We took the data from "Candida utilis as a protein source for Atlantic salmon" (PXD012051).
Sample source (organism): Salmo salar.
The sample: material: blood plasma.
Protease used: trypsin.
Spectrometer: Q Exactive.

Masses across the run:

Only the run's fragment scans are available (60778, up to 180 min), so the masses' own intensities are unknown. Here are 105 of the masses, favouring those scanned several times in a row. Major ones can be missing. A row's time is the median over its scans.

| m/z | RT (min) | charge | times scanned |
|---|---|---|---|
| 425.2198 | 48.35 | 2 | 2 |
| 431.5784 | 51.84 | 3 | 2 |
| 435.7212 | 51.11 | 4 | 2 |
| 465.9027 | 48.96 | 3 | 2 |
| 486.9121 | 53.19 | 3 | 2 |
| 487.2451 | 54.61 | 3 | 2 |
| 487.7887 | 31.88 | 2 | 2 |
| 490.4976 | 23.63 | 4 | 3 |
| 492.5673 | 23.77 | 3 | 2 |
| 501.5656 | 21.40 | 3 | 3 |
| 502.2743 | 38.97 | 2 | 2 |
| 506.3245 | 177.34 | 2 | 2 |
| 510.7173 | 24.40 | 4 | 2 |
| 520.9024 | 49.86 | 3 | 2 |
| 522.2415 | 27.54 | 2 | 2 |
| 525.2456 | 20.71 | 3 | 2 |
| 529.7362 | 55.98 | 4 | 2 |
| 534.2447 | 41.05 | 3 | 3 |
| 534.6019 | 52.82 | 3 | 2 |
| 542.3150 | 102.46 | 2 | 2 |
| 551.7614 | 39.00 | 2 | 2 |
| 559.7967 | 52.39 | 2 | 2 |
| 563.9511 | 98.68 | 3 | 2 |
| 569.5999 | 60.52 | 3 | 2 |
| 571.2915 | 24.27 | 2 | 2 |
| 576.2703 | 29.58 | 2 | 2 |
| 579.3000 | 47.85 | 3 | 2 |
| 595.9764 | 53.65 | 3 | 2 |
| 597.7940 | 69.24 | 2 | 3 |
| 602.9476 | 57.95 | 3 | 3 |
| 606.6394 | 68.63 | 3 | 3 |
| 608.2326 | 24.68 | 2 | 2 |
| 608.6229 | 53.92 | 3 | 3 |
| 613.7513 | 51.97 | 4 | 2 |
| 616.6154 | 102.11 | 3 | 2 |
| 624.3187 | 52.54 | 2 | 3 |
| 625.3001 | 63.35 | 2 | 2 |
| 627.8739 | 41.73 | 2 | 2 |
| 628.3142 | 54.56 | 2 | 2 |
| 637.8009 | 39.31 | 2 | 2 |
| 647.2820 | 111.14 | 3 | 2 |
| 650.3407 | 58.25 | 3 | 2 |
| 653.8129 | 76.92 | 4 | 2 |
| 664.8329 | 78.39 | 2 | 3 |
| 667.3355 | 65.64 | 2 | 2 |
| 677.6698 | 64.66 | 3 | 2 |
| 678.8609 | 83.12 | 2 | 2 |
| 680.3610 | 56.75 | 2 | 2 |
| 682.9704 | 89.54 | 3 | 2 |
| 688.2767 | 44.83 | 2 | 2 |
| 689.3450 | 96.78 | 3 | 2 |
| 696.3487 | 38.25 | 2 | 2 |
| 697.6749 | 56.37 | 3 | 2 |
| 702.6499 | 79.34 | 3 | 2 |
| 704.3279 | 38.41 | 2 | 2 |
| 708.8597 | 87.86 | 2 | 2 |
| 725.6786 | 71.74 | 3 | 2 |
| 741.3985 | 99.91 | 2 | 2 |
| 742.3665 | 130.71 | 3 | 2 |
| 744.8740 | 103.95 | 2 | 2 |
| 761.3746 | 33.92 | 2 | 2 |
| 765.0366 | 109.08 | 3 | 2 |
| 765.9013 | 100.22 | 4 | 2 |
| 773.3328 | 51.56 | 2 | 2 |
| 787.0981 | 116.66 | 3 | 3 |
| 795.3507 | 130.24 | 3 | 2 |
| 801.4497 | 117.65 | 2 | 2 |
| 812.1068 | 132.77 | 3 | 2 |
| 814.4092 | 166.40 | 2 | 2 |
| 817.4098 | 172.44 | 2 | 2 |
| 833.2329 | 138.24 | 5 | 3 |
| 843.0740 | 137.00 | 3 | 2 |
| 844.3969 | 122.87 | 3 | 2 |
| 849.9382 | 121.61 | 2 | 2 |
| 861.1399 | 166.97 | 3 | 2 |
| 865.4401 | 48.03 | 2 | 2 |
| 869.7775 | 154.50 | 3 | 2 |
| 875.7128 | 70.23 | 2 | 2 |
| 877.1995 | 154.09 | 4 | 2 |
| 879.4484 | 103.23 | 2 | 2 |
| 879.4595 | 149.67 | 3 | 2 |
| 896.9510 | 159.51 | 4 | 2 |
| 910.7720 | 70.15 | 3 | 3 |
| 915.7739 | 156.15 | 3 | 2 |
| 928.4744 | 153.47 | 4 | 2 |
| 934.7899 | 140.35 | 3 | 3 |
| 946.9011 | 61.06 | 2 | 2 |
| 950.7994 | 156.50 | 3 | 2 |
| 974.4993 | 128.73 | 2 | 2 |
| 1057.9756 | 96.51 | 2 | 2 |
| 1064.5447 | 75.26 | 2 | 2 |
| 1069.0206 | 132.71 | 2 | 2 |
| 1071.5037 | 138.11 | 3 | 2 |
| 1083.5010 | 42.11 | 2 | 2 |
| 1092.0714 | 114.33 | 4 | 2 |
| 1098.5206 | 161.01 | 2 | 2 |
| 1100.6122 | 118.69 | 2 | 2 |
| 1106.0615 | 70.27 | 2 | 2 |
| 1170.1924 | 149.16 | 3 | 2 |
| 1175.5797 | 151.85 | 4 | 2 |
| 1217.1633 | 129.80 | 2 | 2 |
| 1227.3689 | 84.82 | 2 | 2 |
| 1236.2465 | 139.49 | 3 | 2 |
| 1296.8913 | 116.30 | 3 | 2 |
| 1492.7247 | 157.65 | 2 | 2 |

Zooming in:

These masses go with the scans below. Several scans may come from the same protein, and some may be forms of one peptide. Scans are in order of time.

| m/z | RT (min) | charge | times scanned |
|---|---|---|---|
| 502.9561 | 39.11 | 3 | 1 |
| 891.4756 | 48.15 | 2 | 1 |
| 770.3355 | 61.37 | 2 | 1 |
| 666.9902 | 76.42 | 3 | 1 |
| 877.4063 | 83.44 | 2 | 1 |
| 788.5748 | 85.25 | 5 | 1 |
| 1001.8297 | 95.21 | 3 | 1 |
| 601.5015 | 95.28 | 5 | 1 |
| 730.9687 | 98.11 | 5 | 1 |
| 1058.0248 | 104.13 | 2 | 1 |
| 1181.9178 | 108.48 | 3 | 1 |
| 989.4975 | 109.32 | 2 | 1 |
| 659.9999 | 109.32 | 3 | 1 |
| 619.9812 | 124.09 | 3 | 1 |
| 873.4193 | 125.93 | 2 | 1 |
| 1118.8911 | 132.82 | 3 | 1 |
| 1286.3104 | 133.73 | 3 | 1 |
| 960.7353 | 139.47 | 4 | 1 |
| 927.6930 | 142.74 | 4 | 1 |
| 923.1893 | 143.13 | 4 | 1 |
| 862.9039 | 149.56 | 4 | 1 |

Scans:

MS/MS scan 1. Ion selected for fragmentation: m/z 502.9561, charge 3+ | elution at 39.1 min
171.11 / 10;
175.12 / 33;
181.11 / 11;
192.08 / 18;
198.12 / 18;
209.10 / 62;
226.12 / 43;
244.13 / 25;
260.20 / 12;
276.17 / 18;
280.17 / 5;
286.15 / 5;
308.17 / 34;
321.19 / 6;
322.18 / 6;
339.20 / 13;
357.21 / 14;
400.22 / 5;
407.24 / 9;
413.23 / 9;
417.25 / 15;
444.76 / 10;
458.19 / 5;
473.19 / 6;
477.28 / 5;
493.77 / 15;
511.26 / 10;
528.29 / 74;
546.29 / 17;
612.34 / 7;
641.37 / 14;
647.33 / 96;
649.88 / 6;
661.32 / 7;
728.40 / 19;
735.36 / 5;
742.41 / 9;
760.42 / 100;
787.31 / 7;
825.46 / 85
Explained peaks:
825.46	y7
528.29	y4
209.10	b2
226.12	PQ internal
308.17	b3
175.12	y1
728.40	y6
198.12	PQ-CO internal
276.17	FK internal
641.37	y5
339.20	LPQ internal
181.11	a2
511.26	y4-NH3
407.24	b4
413.23	y7++
649.88	y11++
321.19	y5++
477.28	y8++
286.15	y2-NH3
First choice: AHVVFKPSLPQQR
Reliability: 0.99

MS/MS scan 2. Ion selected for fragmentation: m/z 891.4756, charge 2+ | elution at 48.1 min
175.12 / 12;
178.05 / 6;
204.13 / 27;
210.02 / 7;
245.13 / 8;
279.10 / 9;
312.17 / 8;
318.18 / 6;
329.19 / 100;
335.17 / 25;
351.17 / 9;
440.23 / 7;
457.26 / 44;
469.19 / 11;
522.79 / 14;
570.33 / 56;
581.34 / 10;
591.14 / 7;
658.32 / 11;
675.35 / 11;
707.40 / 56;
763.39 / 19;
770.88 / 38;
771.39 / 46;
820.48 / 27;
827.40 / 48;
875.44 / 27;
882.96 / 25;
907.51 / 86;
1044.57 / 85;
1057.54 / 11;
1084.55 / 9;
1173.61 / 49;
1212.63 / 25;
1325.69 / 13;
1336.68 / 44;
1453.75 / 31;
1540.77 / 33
Explained peaks:
329.19	y3
907.51	y8
1044.57	y9
707.40	y6
570.33	y5
1173.61	y10
771.39	y13++ iso1
457.26	y4
1336.68	y11
770.88	y13++
1540.77	y13
1453.75	b12
820.48	y7
875.44	b7
882.96	prec-NH3++
1212.63	b10
522.79	y9++
1325.69	b11
175.12	y1
1057.54	b9-H2O
312.17	y3-NH3
440.23	y4-NH3
318.18	LGF internal
First choice: KLGFYEHSLHLQPGR
Reliability: 0.99

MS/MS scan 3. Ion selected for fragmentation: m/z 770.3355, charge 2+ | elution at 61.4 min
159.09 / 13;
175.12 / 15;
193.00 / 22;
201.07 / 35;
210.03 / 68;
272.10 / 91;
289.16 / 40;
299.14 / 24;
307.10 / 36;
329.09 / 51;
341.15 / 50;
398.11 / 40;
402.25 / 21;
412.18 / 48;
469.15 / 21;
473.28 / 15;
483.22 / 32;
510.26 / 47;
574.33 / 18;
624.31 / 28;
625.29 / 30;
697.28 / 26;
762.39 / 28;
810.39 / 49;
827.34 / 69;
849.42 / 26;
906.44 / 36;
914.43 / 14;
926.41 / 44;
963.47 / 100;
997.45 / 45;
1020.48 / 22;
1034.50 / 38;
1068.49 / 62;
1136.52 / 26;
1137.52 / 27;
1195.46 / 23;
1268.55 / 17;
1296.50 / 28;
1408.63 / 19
Explained peaks:
963.47	y11
329.09	b3-NH3
289.16	y3
1034.50	y12
906.44	y10
762.39	y8
849.42	y9
402.25	y4
574.33	y6
473.28	y5
175.12	y1
First choice: QGC[+57.0215]C[+57.0215]AGGSGMTALGGR
Reliability: 0.90

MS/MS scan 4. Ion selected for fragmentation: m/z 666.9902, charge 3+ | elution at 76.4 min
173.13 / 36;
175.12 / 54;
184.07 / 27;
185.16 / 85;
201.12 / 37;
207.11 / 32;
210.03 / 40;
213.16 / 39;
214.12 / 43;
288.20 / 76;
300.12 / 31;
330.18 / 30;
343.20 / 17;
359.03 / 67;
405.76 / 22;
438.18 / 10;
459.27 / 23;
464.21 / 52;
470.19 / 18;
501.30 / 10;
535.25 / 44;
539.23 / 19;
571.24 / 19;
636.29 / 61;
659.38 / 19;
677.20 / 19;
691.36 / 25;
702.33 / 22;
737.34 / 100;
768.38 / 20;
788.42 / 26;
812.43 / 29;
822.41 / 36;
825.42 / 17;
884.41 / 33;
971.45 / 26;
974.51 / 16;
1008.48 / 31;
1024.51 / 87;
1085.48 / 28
Explained peaks:
737.34	y7
185.16	a2
636.29	y6
175.12	y1
464.21	y4
535.25	y5
213.16	b2
884.41	y8
300.12	PSD internal
1085.48	y10
971.45	y9
First choice: VLPSDSTTLNSFTTASSDR
Reliability: 0.99

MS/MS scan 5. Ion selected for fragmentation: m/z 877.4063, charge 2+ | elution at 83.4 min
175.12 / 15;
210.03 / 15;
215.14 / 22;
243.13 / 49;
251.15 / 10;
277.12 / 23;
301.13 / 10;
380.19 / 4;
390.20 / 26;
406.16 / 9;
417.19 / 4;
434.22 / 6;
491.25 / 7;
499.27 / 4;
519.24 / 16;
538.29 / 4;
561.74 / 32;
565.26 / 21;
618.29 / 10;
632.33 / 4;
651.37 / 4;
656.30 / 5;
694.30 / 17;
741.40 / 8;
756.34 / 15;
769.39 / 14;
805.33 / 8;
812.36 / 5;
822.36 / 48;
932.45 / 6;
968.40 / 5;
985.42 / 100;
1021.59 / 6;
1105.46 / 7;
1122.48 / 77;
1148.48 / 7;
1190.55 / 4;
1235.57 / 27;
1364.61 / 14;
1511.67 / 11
Explained peaks:
985.42	y7
1122.48	y8
243.13	b2
822.36	y6
561.74	y8++
1235.57	y9
390.20	b3
277.12	EF internal
215.14	a2
565.26	y4
694.30	y5
519.24	b4
175.12	y1
756.34	y11++
769.39	b6
1364.61	y10
1511.67	y11
251.15	LH internal
618.29	y9++
301.13	HY internal
406.16	EFE internal
741.40	a6
805.33	y6-NH3
1105.46	y8-NH3
491.25	a4
434.22	y3
932.45	b7
968.40	y7-NH3
632.33	b5
417.19	y3-NH3
380.19	ELH internal
First choice: IEFELHYQEMMQR
Reliability: 0.99

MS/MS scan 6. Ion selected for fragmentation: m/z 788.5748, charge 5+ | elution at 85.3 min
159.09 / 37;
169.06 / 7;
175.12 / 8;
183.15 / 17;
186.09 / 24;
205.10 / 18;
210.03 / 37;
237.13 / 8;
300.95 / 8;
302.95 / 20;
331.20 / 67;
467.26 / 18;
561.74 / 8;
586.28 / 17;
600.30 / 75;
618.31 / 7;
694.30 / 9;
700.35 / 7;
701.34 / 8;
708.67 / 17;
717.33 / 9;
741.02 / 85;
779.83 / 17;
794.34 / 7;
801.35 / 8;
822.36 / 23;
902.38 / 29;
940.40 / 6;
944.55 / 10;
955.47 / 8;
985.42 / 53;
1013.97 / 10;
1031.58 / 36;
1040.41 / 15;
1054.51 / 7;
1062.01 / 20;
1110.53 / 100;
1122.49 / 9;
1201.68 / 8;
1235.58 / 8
Explained peaks:
1110.53	y18++
985.42	y7
186.09	b2
822.36	y6
1062.01	y17++
467.26	PPGSK internal
1122.49	y8
694.30	y5
175.12	y1
801.35	b14-NH3++
561.74	y8++
1235.58	y9
169.06	b2-NH3
1054.51	y26+++
First choice: ANSQDMETFKTEVHVPPGSKIEFELHYQEMMQR with an M+2 precursor
Reliability: 0.90

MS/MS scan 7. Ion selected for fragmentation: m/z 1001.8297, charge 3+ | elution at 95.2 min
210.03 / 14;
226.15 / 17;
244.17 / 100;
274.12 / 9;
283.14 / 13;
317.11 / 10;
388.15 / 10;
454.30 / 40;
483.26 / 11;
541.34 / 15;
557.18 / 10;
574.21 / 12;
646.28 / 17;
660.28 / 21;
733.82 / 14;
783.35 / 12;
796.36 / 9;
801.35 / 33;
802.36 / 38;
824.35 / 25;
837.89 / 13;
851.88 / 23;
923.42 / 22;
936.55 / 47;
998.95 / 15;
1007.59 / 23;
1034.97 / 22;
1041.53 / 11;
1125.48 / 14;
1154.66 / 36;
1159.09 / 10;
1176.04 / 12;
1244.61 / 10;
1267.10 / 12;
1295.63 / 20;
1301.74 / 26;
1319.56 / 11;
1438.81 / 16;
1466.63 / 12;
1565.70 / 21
Explained peaks:
244.17	y2
936.55	y9
454.30	y4
1154.66	y11
1301.74	y12
824.35	b8
1007.59	y10
851.88	b16++
923.42	b9
1565.70	b15
660.28	b13++
226.15	y2-H2O
541.34	y5
998.95	b18++
733.82	b14++
1125.48	b11
283.14	PAN internal
783.35	b15++
1466.63	b14
574.21	b6
483.26	PANLS internal
1319.56	b13
317.11	b3
1159.09	y21++
388.15	b4
557.18	b6-NH3
796.36	a8
First choice: DSNAGELHVSDGHFVHFFAPANLSPLPK
Reliability: 0.99

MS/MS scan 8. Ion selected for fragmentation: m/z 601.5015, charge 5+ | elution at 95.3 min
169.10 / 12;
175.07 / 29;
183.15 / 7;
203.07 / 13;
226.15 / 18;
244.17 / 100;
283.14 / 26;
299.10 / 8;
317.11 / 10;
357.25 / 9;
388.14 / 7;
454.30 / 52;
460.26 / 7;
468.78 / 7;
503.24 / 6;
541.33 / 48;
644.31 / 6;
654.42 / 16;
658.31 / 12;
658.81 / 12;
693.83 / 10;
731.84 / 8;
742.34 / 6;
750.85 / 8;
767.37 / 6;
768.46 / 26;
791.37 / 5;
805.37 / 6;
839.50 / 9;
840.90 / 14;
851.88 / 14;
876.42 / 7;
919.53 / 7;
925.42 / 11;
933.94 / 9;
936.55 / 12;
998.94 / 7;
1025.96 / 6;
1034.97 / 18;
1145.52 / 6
Same neutral mass as scan 7, at another charge and at about the same time. Shared peaks include that scan's b3, b4, b16++, b18++, y2, y4, y5 and y9.
Explained peaks:
244.17	y2
454.30	y4
541.33	y5
175.07	a2
283.14	PAN internal
768.46	y7
226.15	y2-H2O
654.42	y6
851.88	b16++
203.07	b2
169.10	AP internal
936.55	y9
925.42	b17++
317.11	b3
357.25	y3
839.50	y8
299.10	b3-H2O
460.26	y9-NH3++
998.94	b18++
468.78	y9++
919.53	y9-NH3
388.14	b4
1025.96	b19-NH3++
503.24	HFFA internal
First choice: DSNAGELHVSDGHFVHFFAPANLSPLPK
Reliability: 0.99

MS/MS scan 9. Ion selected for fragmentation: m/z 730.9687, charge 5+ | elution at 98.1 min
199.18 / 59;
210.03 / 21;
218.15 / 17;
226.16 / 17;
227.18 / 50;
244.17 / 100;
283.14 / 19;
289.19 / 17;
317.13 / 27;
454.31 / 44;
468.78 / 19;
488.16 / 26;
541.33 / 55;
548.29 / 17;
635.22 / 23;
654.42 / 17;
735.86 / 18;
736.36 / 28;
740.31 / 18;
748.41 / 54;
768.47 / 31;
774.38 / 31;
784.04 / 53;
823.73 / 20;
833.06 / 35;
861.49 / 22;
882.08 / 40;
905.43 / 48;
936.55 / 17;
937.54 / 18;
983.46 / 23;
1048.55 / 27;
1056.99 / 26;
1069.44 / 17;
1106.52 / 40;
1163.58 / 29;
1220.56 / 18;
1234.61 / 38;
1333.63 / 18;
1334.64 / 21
Explained peaks:
244.17	y2
541.33	y5
905.43	b24+++
454.31	y4
1106.52	b20++
768.47	y7
736.36	b13++ iso1
1056.99	b19++
983.46	b18++
1334.64	b12 iso1
283.14	PAN internal
468.78	y9++
1333.63	b12
1220.56	b11
937.54	y9 iso1
735.86	b13++
936.55	y9
226.16	y2-H2O
654.42	y6
First choice: YDVLRDSNAGELHVSDGHFVHFFAPANLSPLPK with an M+1 precursor
Reliability: 0.90

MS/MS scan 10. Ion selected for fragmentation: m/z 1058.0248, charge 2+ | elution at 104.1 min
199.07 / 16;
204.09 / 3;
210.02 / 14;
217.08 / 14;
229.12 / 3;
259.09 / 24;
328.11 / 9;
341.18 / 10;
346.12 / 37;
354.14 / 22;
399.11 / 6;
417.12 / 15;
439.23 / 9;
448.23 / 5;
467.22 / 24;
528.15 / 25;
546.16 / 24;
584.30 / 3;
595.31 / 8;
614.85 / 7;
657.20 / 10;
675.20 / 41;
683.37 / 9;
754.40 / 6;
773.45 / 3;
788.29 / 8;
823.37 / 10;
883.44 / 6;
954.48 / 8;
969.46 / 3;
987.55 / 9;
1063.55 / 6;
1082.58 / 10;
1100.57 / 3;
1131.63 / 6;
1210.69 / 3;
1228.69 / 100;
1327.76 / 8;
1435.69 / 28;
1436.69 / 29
Explained peaks:
1228.69	y12
675.20	b5
346.12	SEE internal
528.15	b4-H2O
259.09	EE internal
546.16	b4
199.07	SE-H2O internal
417.12	b3
217.08	SE internal
341.18	VPGS internal
657.20	b5-H2O
328.11	SEE-H2O internal
788.29	b6
1327.76	y13
614.85	y12++
1131.63	y11
399.11	b3-H2O
584.30	PGSTIQ internal
773.45	y7
1210.69	y12-H2O
First choice: C[+39.9949]WSEELVPGSTIQVAEAKK
Reliability: 0.40

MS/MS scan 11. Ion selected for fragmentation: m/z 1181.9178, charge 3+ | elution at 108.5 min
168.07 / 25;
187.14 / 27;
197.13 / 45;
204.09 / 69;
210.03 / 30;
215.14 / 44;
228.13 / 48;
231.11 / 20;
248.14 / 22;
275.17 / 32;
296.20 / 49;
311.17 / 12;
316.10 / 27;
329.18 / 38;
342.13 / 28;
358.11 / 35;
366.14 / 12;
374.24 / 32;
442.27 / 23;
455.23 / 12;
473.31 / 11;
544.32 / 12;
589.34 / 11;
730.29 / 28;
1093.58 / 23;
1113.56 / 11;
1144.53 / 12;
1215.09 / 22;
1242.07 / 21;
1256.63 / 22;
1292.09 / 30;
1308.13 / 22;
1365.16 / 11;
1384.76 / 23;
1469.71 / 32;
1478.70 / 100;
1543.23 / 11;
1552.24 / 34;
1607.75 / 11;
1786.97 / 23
Explained peaks:
296.20	b3-H2O
228.13	VAG internal
197.13	b2-H2O
215.14	b2
329.18	TVQ internal
374.24	y4
275.17	y3
342.13	PED internal
187.14	a2
1384.76	y13
442.27	b4
1093.58	y11
311.17	TVQ-H2O internal
473.31	y5
1543.23	y28-NH3++
1365.16	y25++
1113.56	y20++
589.34	b5
First choice: ITVQFPEDSVSDVTQNHFDKYFSGSELVVAGK
Reliability: 0.90

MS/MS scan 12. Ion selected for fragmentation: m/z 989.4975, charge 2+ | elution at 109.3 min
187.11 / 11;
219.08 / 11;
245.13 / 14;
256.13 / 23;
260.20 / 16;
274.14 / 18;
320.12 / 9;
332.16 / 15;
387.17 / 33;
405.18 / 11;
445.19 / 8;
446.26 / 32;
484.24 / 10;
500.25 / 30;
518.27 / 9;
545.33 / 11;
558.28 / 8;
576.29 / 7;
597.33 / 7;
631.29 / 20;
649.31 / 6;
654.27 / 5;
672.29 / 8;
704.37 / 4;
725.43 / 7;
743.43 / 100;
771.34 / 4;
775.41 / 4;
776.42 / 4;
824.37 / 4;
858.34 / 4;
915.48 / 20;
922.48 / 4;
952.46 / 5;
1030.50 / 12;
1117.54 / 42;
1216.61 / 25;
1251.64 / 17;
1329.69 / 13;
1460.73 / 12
Explained peaks:
743.43	y7
1117.54	y11
387.17	b4-H2O
446.26	y4
500.25	b5-H2O
1216.61	y12
256.13	b3-H2O
915.48	y9
631.29	b6-H2O
274.14	b3
260.20	y2
332.16	SMI internal
245.13	MI internal
1329.69	y13
1030.50	y10
1460.73	y14
405.18	b4
219.08	SM internal
187.11	b2
545.33	y5
484.24	PTVGE internal
518.27	b5
597.33	PTVGEI internal
725.43	y7-H2O
649.31	b6
First choice: SVSMIMLVSDGDPTVGEIK
Reliability: 0.99

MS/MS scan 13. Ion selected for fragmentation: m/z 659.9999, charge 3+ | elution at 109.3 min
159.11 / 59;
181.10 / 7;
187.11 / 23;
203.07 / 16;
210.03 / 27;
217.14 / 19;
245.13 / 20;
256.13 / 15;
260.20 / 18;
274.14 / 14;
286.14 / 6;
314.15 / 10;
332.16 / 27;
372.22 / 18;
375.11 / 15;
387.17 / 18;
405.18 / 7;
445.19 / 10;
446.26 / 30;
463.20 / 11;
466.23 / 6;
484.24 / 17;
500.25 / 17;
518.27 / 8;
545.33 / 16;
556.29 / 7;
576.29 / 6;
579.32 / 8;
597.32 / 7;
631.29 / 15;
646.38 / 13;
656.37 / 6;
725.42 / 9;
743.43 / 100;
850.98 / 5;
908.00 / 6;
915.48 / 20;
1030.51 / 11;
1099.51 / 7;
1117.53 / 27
The same neutral mass as scan 12, at another charge and at about the same time. The peaks in common include scan 12's b5, y2, y4, y5, y7, y9, y10 and y11.
Explained peaks:
743.43	y7
159.11	a2
446.26	y4
1117.53	y11
332.16	SMI internal
187.11	b2
245.13	MI internal
915.48	y9
217.14	MI-CO internal
387.17	b4-H2O
372.22	y7++
260.20	y2
500.25	b5-H2O
484.24	PTVGE internal
203.07	SD internal
545.33	y5
375.11	SDGD internal
631.29	b6-H2O
256.13	b3-H2O
274.14	b3
646.38	y6
463.20	SMIM internal
1030.51	y10
314.15	SMI-H2O internal
725.42	y7-H2O
518.27	b5
405.18	b4
597.32	PTVGEI internal
1099.51	y11-H2O
286.14	VGE internal
First choice: SVSMIMLVSDGDPTVGEIK
Reliability: 0.99

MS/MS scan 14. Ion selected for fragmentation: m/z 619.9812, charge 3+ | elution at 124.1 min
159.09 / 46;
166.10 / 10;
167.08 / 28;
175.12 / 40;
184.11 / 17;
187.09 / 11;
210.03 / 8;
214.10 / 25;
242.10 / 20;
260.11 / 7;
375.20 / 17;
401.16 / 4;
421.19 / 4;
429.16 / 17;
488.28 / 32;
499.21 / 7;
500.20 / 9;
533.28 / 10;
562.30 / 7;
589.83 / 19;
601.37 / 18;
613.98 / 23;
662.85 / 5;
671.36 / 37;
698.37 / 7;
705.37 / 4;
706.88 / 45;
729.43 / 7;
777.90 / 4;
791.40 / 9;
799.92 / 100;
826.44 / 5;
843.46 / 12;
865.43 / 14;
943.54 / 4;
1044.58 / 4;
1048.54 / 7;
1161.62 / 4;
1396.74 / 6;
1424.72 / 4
Explained peaks: -
First choice: no confident match

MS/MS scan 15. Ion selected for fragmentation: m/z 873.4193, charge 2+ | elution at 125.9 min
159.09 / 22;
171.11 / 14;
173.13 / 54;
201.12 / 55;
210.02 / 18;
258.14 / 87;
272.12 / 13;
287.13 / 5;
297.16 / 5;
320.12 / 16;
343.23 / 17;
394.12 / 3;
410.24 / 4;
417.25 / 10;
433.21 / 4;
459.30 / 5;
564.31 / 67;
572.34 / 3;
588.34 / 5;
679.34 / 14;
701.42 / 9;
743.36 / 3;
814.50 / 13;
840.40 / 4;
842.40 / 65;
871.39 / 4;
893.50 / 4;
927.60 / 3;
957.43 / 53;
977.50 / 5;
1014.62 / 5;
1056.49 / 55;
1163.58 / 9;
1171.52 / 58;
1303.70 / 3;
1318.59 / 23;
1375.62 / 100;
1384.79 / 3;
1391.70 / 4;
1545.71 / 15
Explained peaks:
1375.62	y11
258.14	b3
564.31	y4
842.40	y6
1171.52	y9
1056.49	y8
201.12	b2
173.13	a2
957.43	y7
1318.59	y10
320.12	GFD internal
1545.71	y13
171.11	LG internal
679.34	y5
417.25	y3
287.13	y2-NH3
433.21	IGFD internal
410.24	b5-H2O
394.12	DYD internal
First choice: SLGIGFDVDYDFLER
Reliability: 0.99

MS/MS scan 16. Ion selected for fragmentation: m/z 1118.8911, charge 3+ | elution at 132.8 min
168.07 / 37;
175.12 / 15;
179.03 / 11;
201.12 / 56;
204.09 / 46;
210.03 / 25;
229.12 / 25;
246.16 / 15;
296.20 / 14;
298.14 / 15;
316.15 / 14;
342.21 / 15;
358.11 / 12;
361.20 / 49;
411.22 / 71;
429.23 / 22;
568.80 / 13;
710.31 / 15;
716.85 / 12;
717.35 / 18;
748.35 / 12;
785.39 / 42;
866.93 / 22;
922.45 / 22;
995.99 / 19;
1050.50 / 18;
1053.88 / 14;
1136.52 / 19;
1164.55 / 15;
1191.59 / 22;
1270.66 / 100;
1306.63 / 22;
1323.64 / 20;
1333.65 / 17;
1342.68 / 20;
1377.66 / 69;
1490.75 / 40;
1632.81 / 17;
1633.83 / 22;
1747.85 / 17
Explained peaks:
411.22	b4-H2O
1377.66	y12
201.12	a2
785.39	y7
1490.75	y13
229.12	b2
429.23	b4
1306.63	y11
1633.83	y15 iso1
922.45	y8
1050.50	y9
1747.85	y16
1632.81	y15
342.21	b3
298.14	DLS-H2O internal
175.12	y1
246.16	y2
316.15	DLS internal
First choice: LDLSLQTEADYLELDAALAQQQHSFTGFAR with an M+3 precursor
Reliability: 0.90

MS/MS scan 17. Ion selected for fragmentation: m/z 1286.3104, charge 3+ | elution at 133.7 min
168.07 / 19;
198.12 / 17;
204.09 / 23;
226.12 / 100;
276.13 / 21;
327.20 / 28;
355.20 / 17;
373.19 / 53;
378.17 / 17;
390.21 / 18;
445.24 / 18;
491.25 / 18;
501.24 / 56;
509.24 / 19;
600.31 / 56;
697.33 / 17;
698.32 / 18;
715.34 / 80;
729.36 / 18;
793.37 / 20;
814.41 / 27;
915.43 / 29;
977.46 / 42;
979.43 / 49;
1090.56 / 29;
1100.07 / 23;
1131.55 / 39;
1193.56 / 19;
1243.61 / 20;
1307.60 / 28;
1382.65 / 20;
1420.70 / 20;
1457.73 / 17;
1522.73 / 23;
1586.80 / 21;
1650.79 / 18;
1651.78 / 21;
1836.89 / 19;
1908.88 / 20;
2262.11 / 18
Explained peaks:
715.34	PQFQVD internal
501.24	PQFQ internal
600.31	PQFQV internal
373.19	PQF internal
979.43	y9
1131.55	y22++
915.43	y9-CH4SO
1307.60	y12
1522.73	y28++
1651.78	y15 iso1
1243.61	y12-CH4SO
793.37	y7
1420.70	y13
1836.89	y17
1193.56	y11
509.24	y5
1650.79	y15
2262.11	y22
729.36	y7-CH4SO
445.24	y5-CH4SO
378.17	DVY internal
1457.73	y14-CH4SO
355.20	PSGI internal
First choice: LVPQFQVDVYIYEPSGIASVETLNTLGEHFSGM[+15.9949]AK with an M+1 precursor
Reliability: 0.85

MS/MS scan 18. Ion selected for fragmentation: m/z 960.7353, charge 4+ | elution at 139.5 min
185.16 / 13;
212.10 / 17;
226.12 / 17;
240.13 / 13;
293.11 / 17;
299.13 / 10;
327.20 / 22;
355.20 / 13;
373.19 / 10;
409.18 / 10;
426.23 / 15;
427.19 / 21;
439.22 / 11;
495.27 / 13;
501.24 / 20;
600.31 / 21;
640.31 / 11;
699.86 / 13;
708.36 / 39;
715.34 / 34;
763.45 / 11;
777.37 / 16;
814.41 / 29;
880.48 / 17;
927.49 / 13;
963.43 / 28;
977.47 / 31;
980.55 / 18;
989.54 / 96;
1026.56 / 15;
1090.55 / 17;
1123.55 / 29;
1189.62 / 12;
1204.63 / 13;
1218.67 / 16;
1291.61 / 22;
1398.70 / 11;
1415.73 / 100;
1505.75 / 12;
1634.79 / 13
Explained peaks:
715.34	PQFQVD internal
1123.55	y22++
963.43	y9
1291.61	y12
600.31	PQFQV internal
501.24	PQFQ internal
777.37	y7
1026.56	b9
426.23	PSGIA internal
927.49	b8
185.16	a2
1634.79	y15
355.20	PSGI internal
1505.75	y14
1189.62	b10
640.31	y6
373.19	PQF internal
First choice: LVPQFQVDVYIYEPSGIASVETLNTLGEHFSGMAK
Reliability: 0.90

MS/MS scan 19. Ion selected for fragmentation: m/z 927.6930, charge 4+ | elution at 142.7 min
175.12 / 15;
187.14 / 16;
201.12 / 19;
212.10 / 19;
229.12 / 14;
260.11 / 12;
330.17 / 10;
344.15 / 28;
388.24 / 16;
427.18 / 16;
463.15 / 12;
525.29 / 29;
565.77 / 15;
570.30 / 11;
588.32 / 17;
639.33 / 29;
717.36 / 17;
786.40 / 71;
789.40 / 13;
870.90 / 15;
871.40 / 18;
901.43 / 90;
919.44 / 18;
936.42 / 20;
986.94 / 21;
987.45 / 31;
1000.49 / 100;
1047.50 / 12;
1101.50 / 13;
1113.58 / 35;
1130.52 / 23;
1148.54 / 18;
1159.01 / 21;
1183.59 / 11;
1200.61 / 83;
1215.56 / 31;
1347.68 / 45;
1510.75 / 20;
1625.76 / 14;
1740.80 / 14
Explained peaks:
1000.49	y8
901.43	y7
1200.61	y10
786.40	y6
1347.68	y11
1113.58	y9
525.29	y4
639.33	y5
344.15	LDD internal
1130.52	b10-H2O
1510.75	y12
201.12	TV internal
1148.54	b10
919.44	b8
871.40	y14++ iso1
588.32	b5
717.36	b6
175.12	y1
565.77	b10-H2O++
870.90	y14++
1625.76	y13
1740.80	y14
229.12	VE internal
1047.50	b9
260.11	MQ internal
570.30	b5-H2O
1183.59	y10-NH3
330.17	TVE internal
First choice: MKQTVEAMQTILDDLTM[+15.9949]DDYFSIVDFNHNVR with an M+2 precursor
Reliability: 0.95

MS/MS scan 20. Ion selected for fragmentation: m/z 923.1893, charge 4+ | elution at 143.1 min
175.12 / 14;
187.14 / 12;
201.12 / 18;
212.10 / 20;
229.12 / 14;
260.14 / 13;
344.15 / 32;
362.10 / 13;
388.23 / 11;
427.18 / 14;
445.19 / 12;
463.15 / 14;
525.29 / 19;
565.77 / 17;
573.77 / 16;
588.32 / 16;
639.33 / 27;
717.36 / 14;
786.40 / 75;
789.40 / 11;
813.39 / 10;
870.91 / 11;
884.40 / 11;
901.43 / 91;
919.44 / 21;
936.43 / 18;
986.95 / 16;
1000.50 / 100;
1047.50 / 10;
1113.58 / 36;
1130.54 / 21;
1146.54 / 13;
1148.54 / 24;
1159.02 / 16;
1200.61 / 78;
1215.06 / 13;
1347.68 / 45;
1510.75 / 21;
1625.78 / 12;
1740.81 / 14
Explained peaks:
1000.50	y8
901.43	y7
1200.61	y10
786.40	y6
1347.68	y11
1113.58	y9
344.15	LDD internal
639.33	y5
1148.54	b10
919.44	b8
1130.54	b10-H2O
1510.75	y12
525.29	y4
936.43	y15++
201.12	TV internal
565.77	b10-H2O++
986.95	y16++
588.32	b5
175.12	y1
1740.81	y14
717.36	b6
463.15	TMDD internal
229.12	VE internal
362.10	MDD internal
1215.06	y20++
260.14	b2
1625.78	y13
445.19	DDLT internal
870.91	y14++
884.40	y7-NH3
388.23	y3
1047.50	b9
813.39	y13++
First choice: MKQTVEAMQTILDDLTMDDYFSIVDFNHNVR
Reliability: 0.99

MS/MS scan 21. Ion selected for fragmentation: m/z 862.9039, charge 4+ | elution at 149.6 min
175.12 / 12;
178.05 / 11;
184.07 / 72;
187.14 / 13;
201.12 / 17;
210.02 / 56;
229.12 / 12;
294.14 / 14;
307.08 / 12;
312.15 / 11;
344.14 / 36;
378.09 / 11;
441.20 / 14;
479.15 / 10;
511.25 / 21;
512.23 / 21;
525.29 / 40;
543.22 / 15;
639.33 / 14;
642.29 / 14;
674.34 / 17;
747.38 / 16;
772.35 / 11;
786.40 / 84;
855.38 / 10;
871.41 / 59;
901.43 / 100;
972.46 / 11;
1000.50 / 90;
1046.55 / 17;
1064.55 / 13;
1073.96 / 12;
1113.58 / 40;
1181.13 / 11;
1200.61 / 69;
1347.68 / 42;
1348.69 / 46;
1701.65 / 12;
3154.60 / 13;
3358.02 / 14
Explained peaks:
901.43	y7
1000.50	y8
786.40	y6
1200.61	y10
871.41	b8-H2O
1348.69	y11 iso1
1347.68	y11
525.29	y4
1113.58	y9
344.14	LDD internal
512.23	b5-NH3
511.25	b5-H2O
674.34	y11++
201.12	TV internal
441.20	b4-NH3
642.29	b6-H2O
639.33	y5
175.12	y1
229.12	VE internal
378.09	M[+15.9949]DD internal
312.15	b3-NH3
479.15	TM[+15.9949]DD internal
First choice: QTVEAMQTILDDLTM[+15.9949]DDYFSIVDFNHNVR with an M+2 precursor
Reliability: 0.90

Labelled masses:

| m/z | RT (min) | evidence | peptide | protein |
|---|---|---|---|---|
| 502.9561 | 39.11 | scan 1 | AHVVFKPSLPQQR | a variant or close relative of Inter-alpha-trypsin inhibitor heavy chain H2 (A0A1S3SG78) |
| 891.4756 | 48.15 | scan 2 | KLGFYEHSLHLQPGR | a variant or close relative of Inter-alpha-trypsin inhibitor heavy chain H2 (A0A1S3SG78) |
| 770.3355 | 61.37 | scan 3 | QGC[+57.0215]C[+57.0215]AGGSGMTALGGR | Inter-alpha-trypsin inhibitor heavy chain H2 (A0A1S3SG78) |
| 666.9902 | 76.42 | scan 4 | VLPSDSTTLNSFTTASSDR | Inter-alpha-trypsin inhibitor heavy chain H2 (A0A1S3SG78) |
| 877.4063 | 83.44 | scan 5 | IEFELHYQEMMQR | Inter-alpha-trypsin inhibitor heavy chain H2 (A0A1S3SG78) |
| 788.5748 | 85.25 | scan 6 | ANSQDMETFKTEVHVPPGSKIEFELHYQEMMQR with an M+2 precursor | Inter-alpha-trypsin inhibitor heavy chain H2 (A0A1S3SG78) |
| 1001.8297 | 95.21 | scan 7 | DSNAGELHVSDGHFVHFFAPANLSPLPK | Inter-alpha-trypsin inhibitor heavy chain H2 (A0A1S3SG78) |
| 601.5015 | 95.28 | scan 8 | DSNAGELHVSDGHFVHFFAPANLSPLPK | Inter-alpha-trypsin inhibitor heavy chain H2 (A0A1S3SG78) |
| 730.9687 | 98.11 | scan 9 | YDVLRDSNAGELHVSDGHFVHFFAPANLSPLPK with an M+1 precursor | Inter-alpha-trypsin inhibitor heavy chain H2 (A0A1S3SG78) |
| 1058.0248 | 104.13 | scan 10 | C[+39.9949]WSEELVPGSTIQVAEAKK (only a guess) | Inter-alpha-trypsin inhibitor heavy chain H2 (A0A1S3SG78), if the peptide is right |
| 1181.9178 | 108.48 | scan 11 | ITVQFPEDSVSDVTQNHFDKYFSGSELVVAGK | Inter-alpha-trypsin inhibitor heavy chain H2 (A0A1S3SG78) |
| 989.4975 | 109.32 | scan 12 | SVSMIMLVSDGDPTVGEIK | Inter-alpha-trypsin inhibitor heavy chain H2 (A0A1S3SG78) |
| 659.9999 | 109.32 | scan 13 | SVSMIMLVSDGDPTVGEIK | Inter-alpha-trypsin inhibitor heavy chain H2 (A0A1S3SG78) |
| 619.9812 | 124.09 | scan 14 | no label | - |
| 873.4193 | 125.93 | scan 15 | SLGIGFDVDYDFLER | Inter-alpha-trypsin inhibitor heavy chain H2 (A0A1S3SG78) |
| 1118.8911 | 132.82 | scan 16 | LDLSLQTEADYLELDAALAQQQHSFTGFAR with an M+3 precursor | a variant or close relative of Inter-alpha-trypsin inhibitor heavy chain H2 (A0A1S3SG78) |
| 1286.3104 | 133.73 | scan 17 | LVPQFQVDVYIYEPSGIASVETLNTLGEHFSGM[+15.9949]AK with an M+1 precursor | a variant or close relative of Inter-alpha-trypsin inhibitor heavy chain H2 (A0A1S3SG78) |
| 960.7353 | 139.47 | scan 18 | LVPQFQVDVYIYEPSGIASVETLNTLGEHFSGMAK | a variant or close relative of Inter-alpha-trypsin inhibitor heavy chain H2 (A0A1S3SG78) |
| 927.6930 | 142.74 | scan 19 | MKQTVEAMQTILDDLTM[+15.9949]DDYFSIVDFNHNVR with an M+2 precursor | Inter-alpha-trypsin inhibitor heavy chain H2 (A0A1S3SG78) |
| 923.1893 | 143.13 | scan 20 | MKQTVEAMQTILDDLTMDDYFSIVDFNHNVR | Inter-alpha-trypsin inhibitor heavy chain H2 (A0A1S3SG78) |
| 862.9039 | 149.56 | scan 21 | QTVEAMQTILDDLTM[+15.9949]DDYFSIVDFNHNVR with an M+2 precursor | Inter-alpha-trypsin inhibitor heavy chain H2 (A0A1S3SG78) |

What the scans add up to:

- Scans 1, 2, 3, 4, 5, 6, 7, 8, 9, 11, 12, 13, 15, 16, 17, 18, 19, 20 and 21: 15 peptides of Inter-alpha-trypsin inhibitor heavy chain H2 (LOC106609267, A0A1S3SG78) or of its close relatives. Scan 10 may belong here too.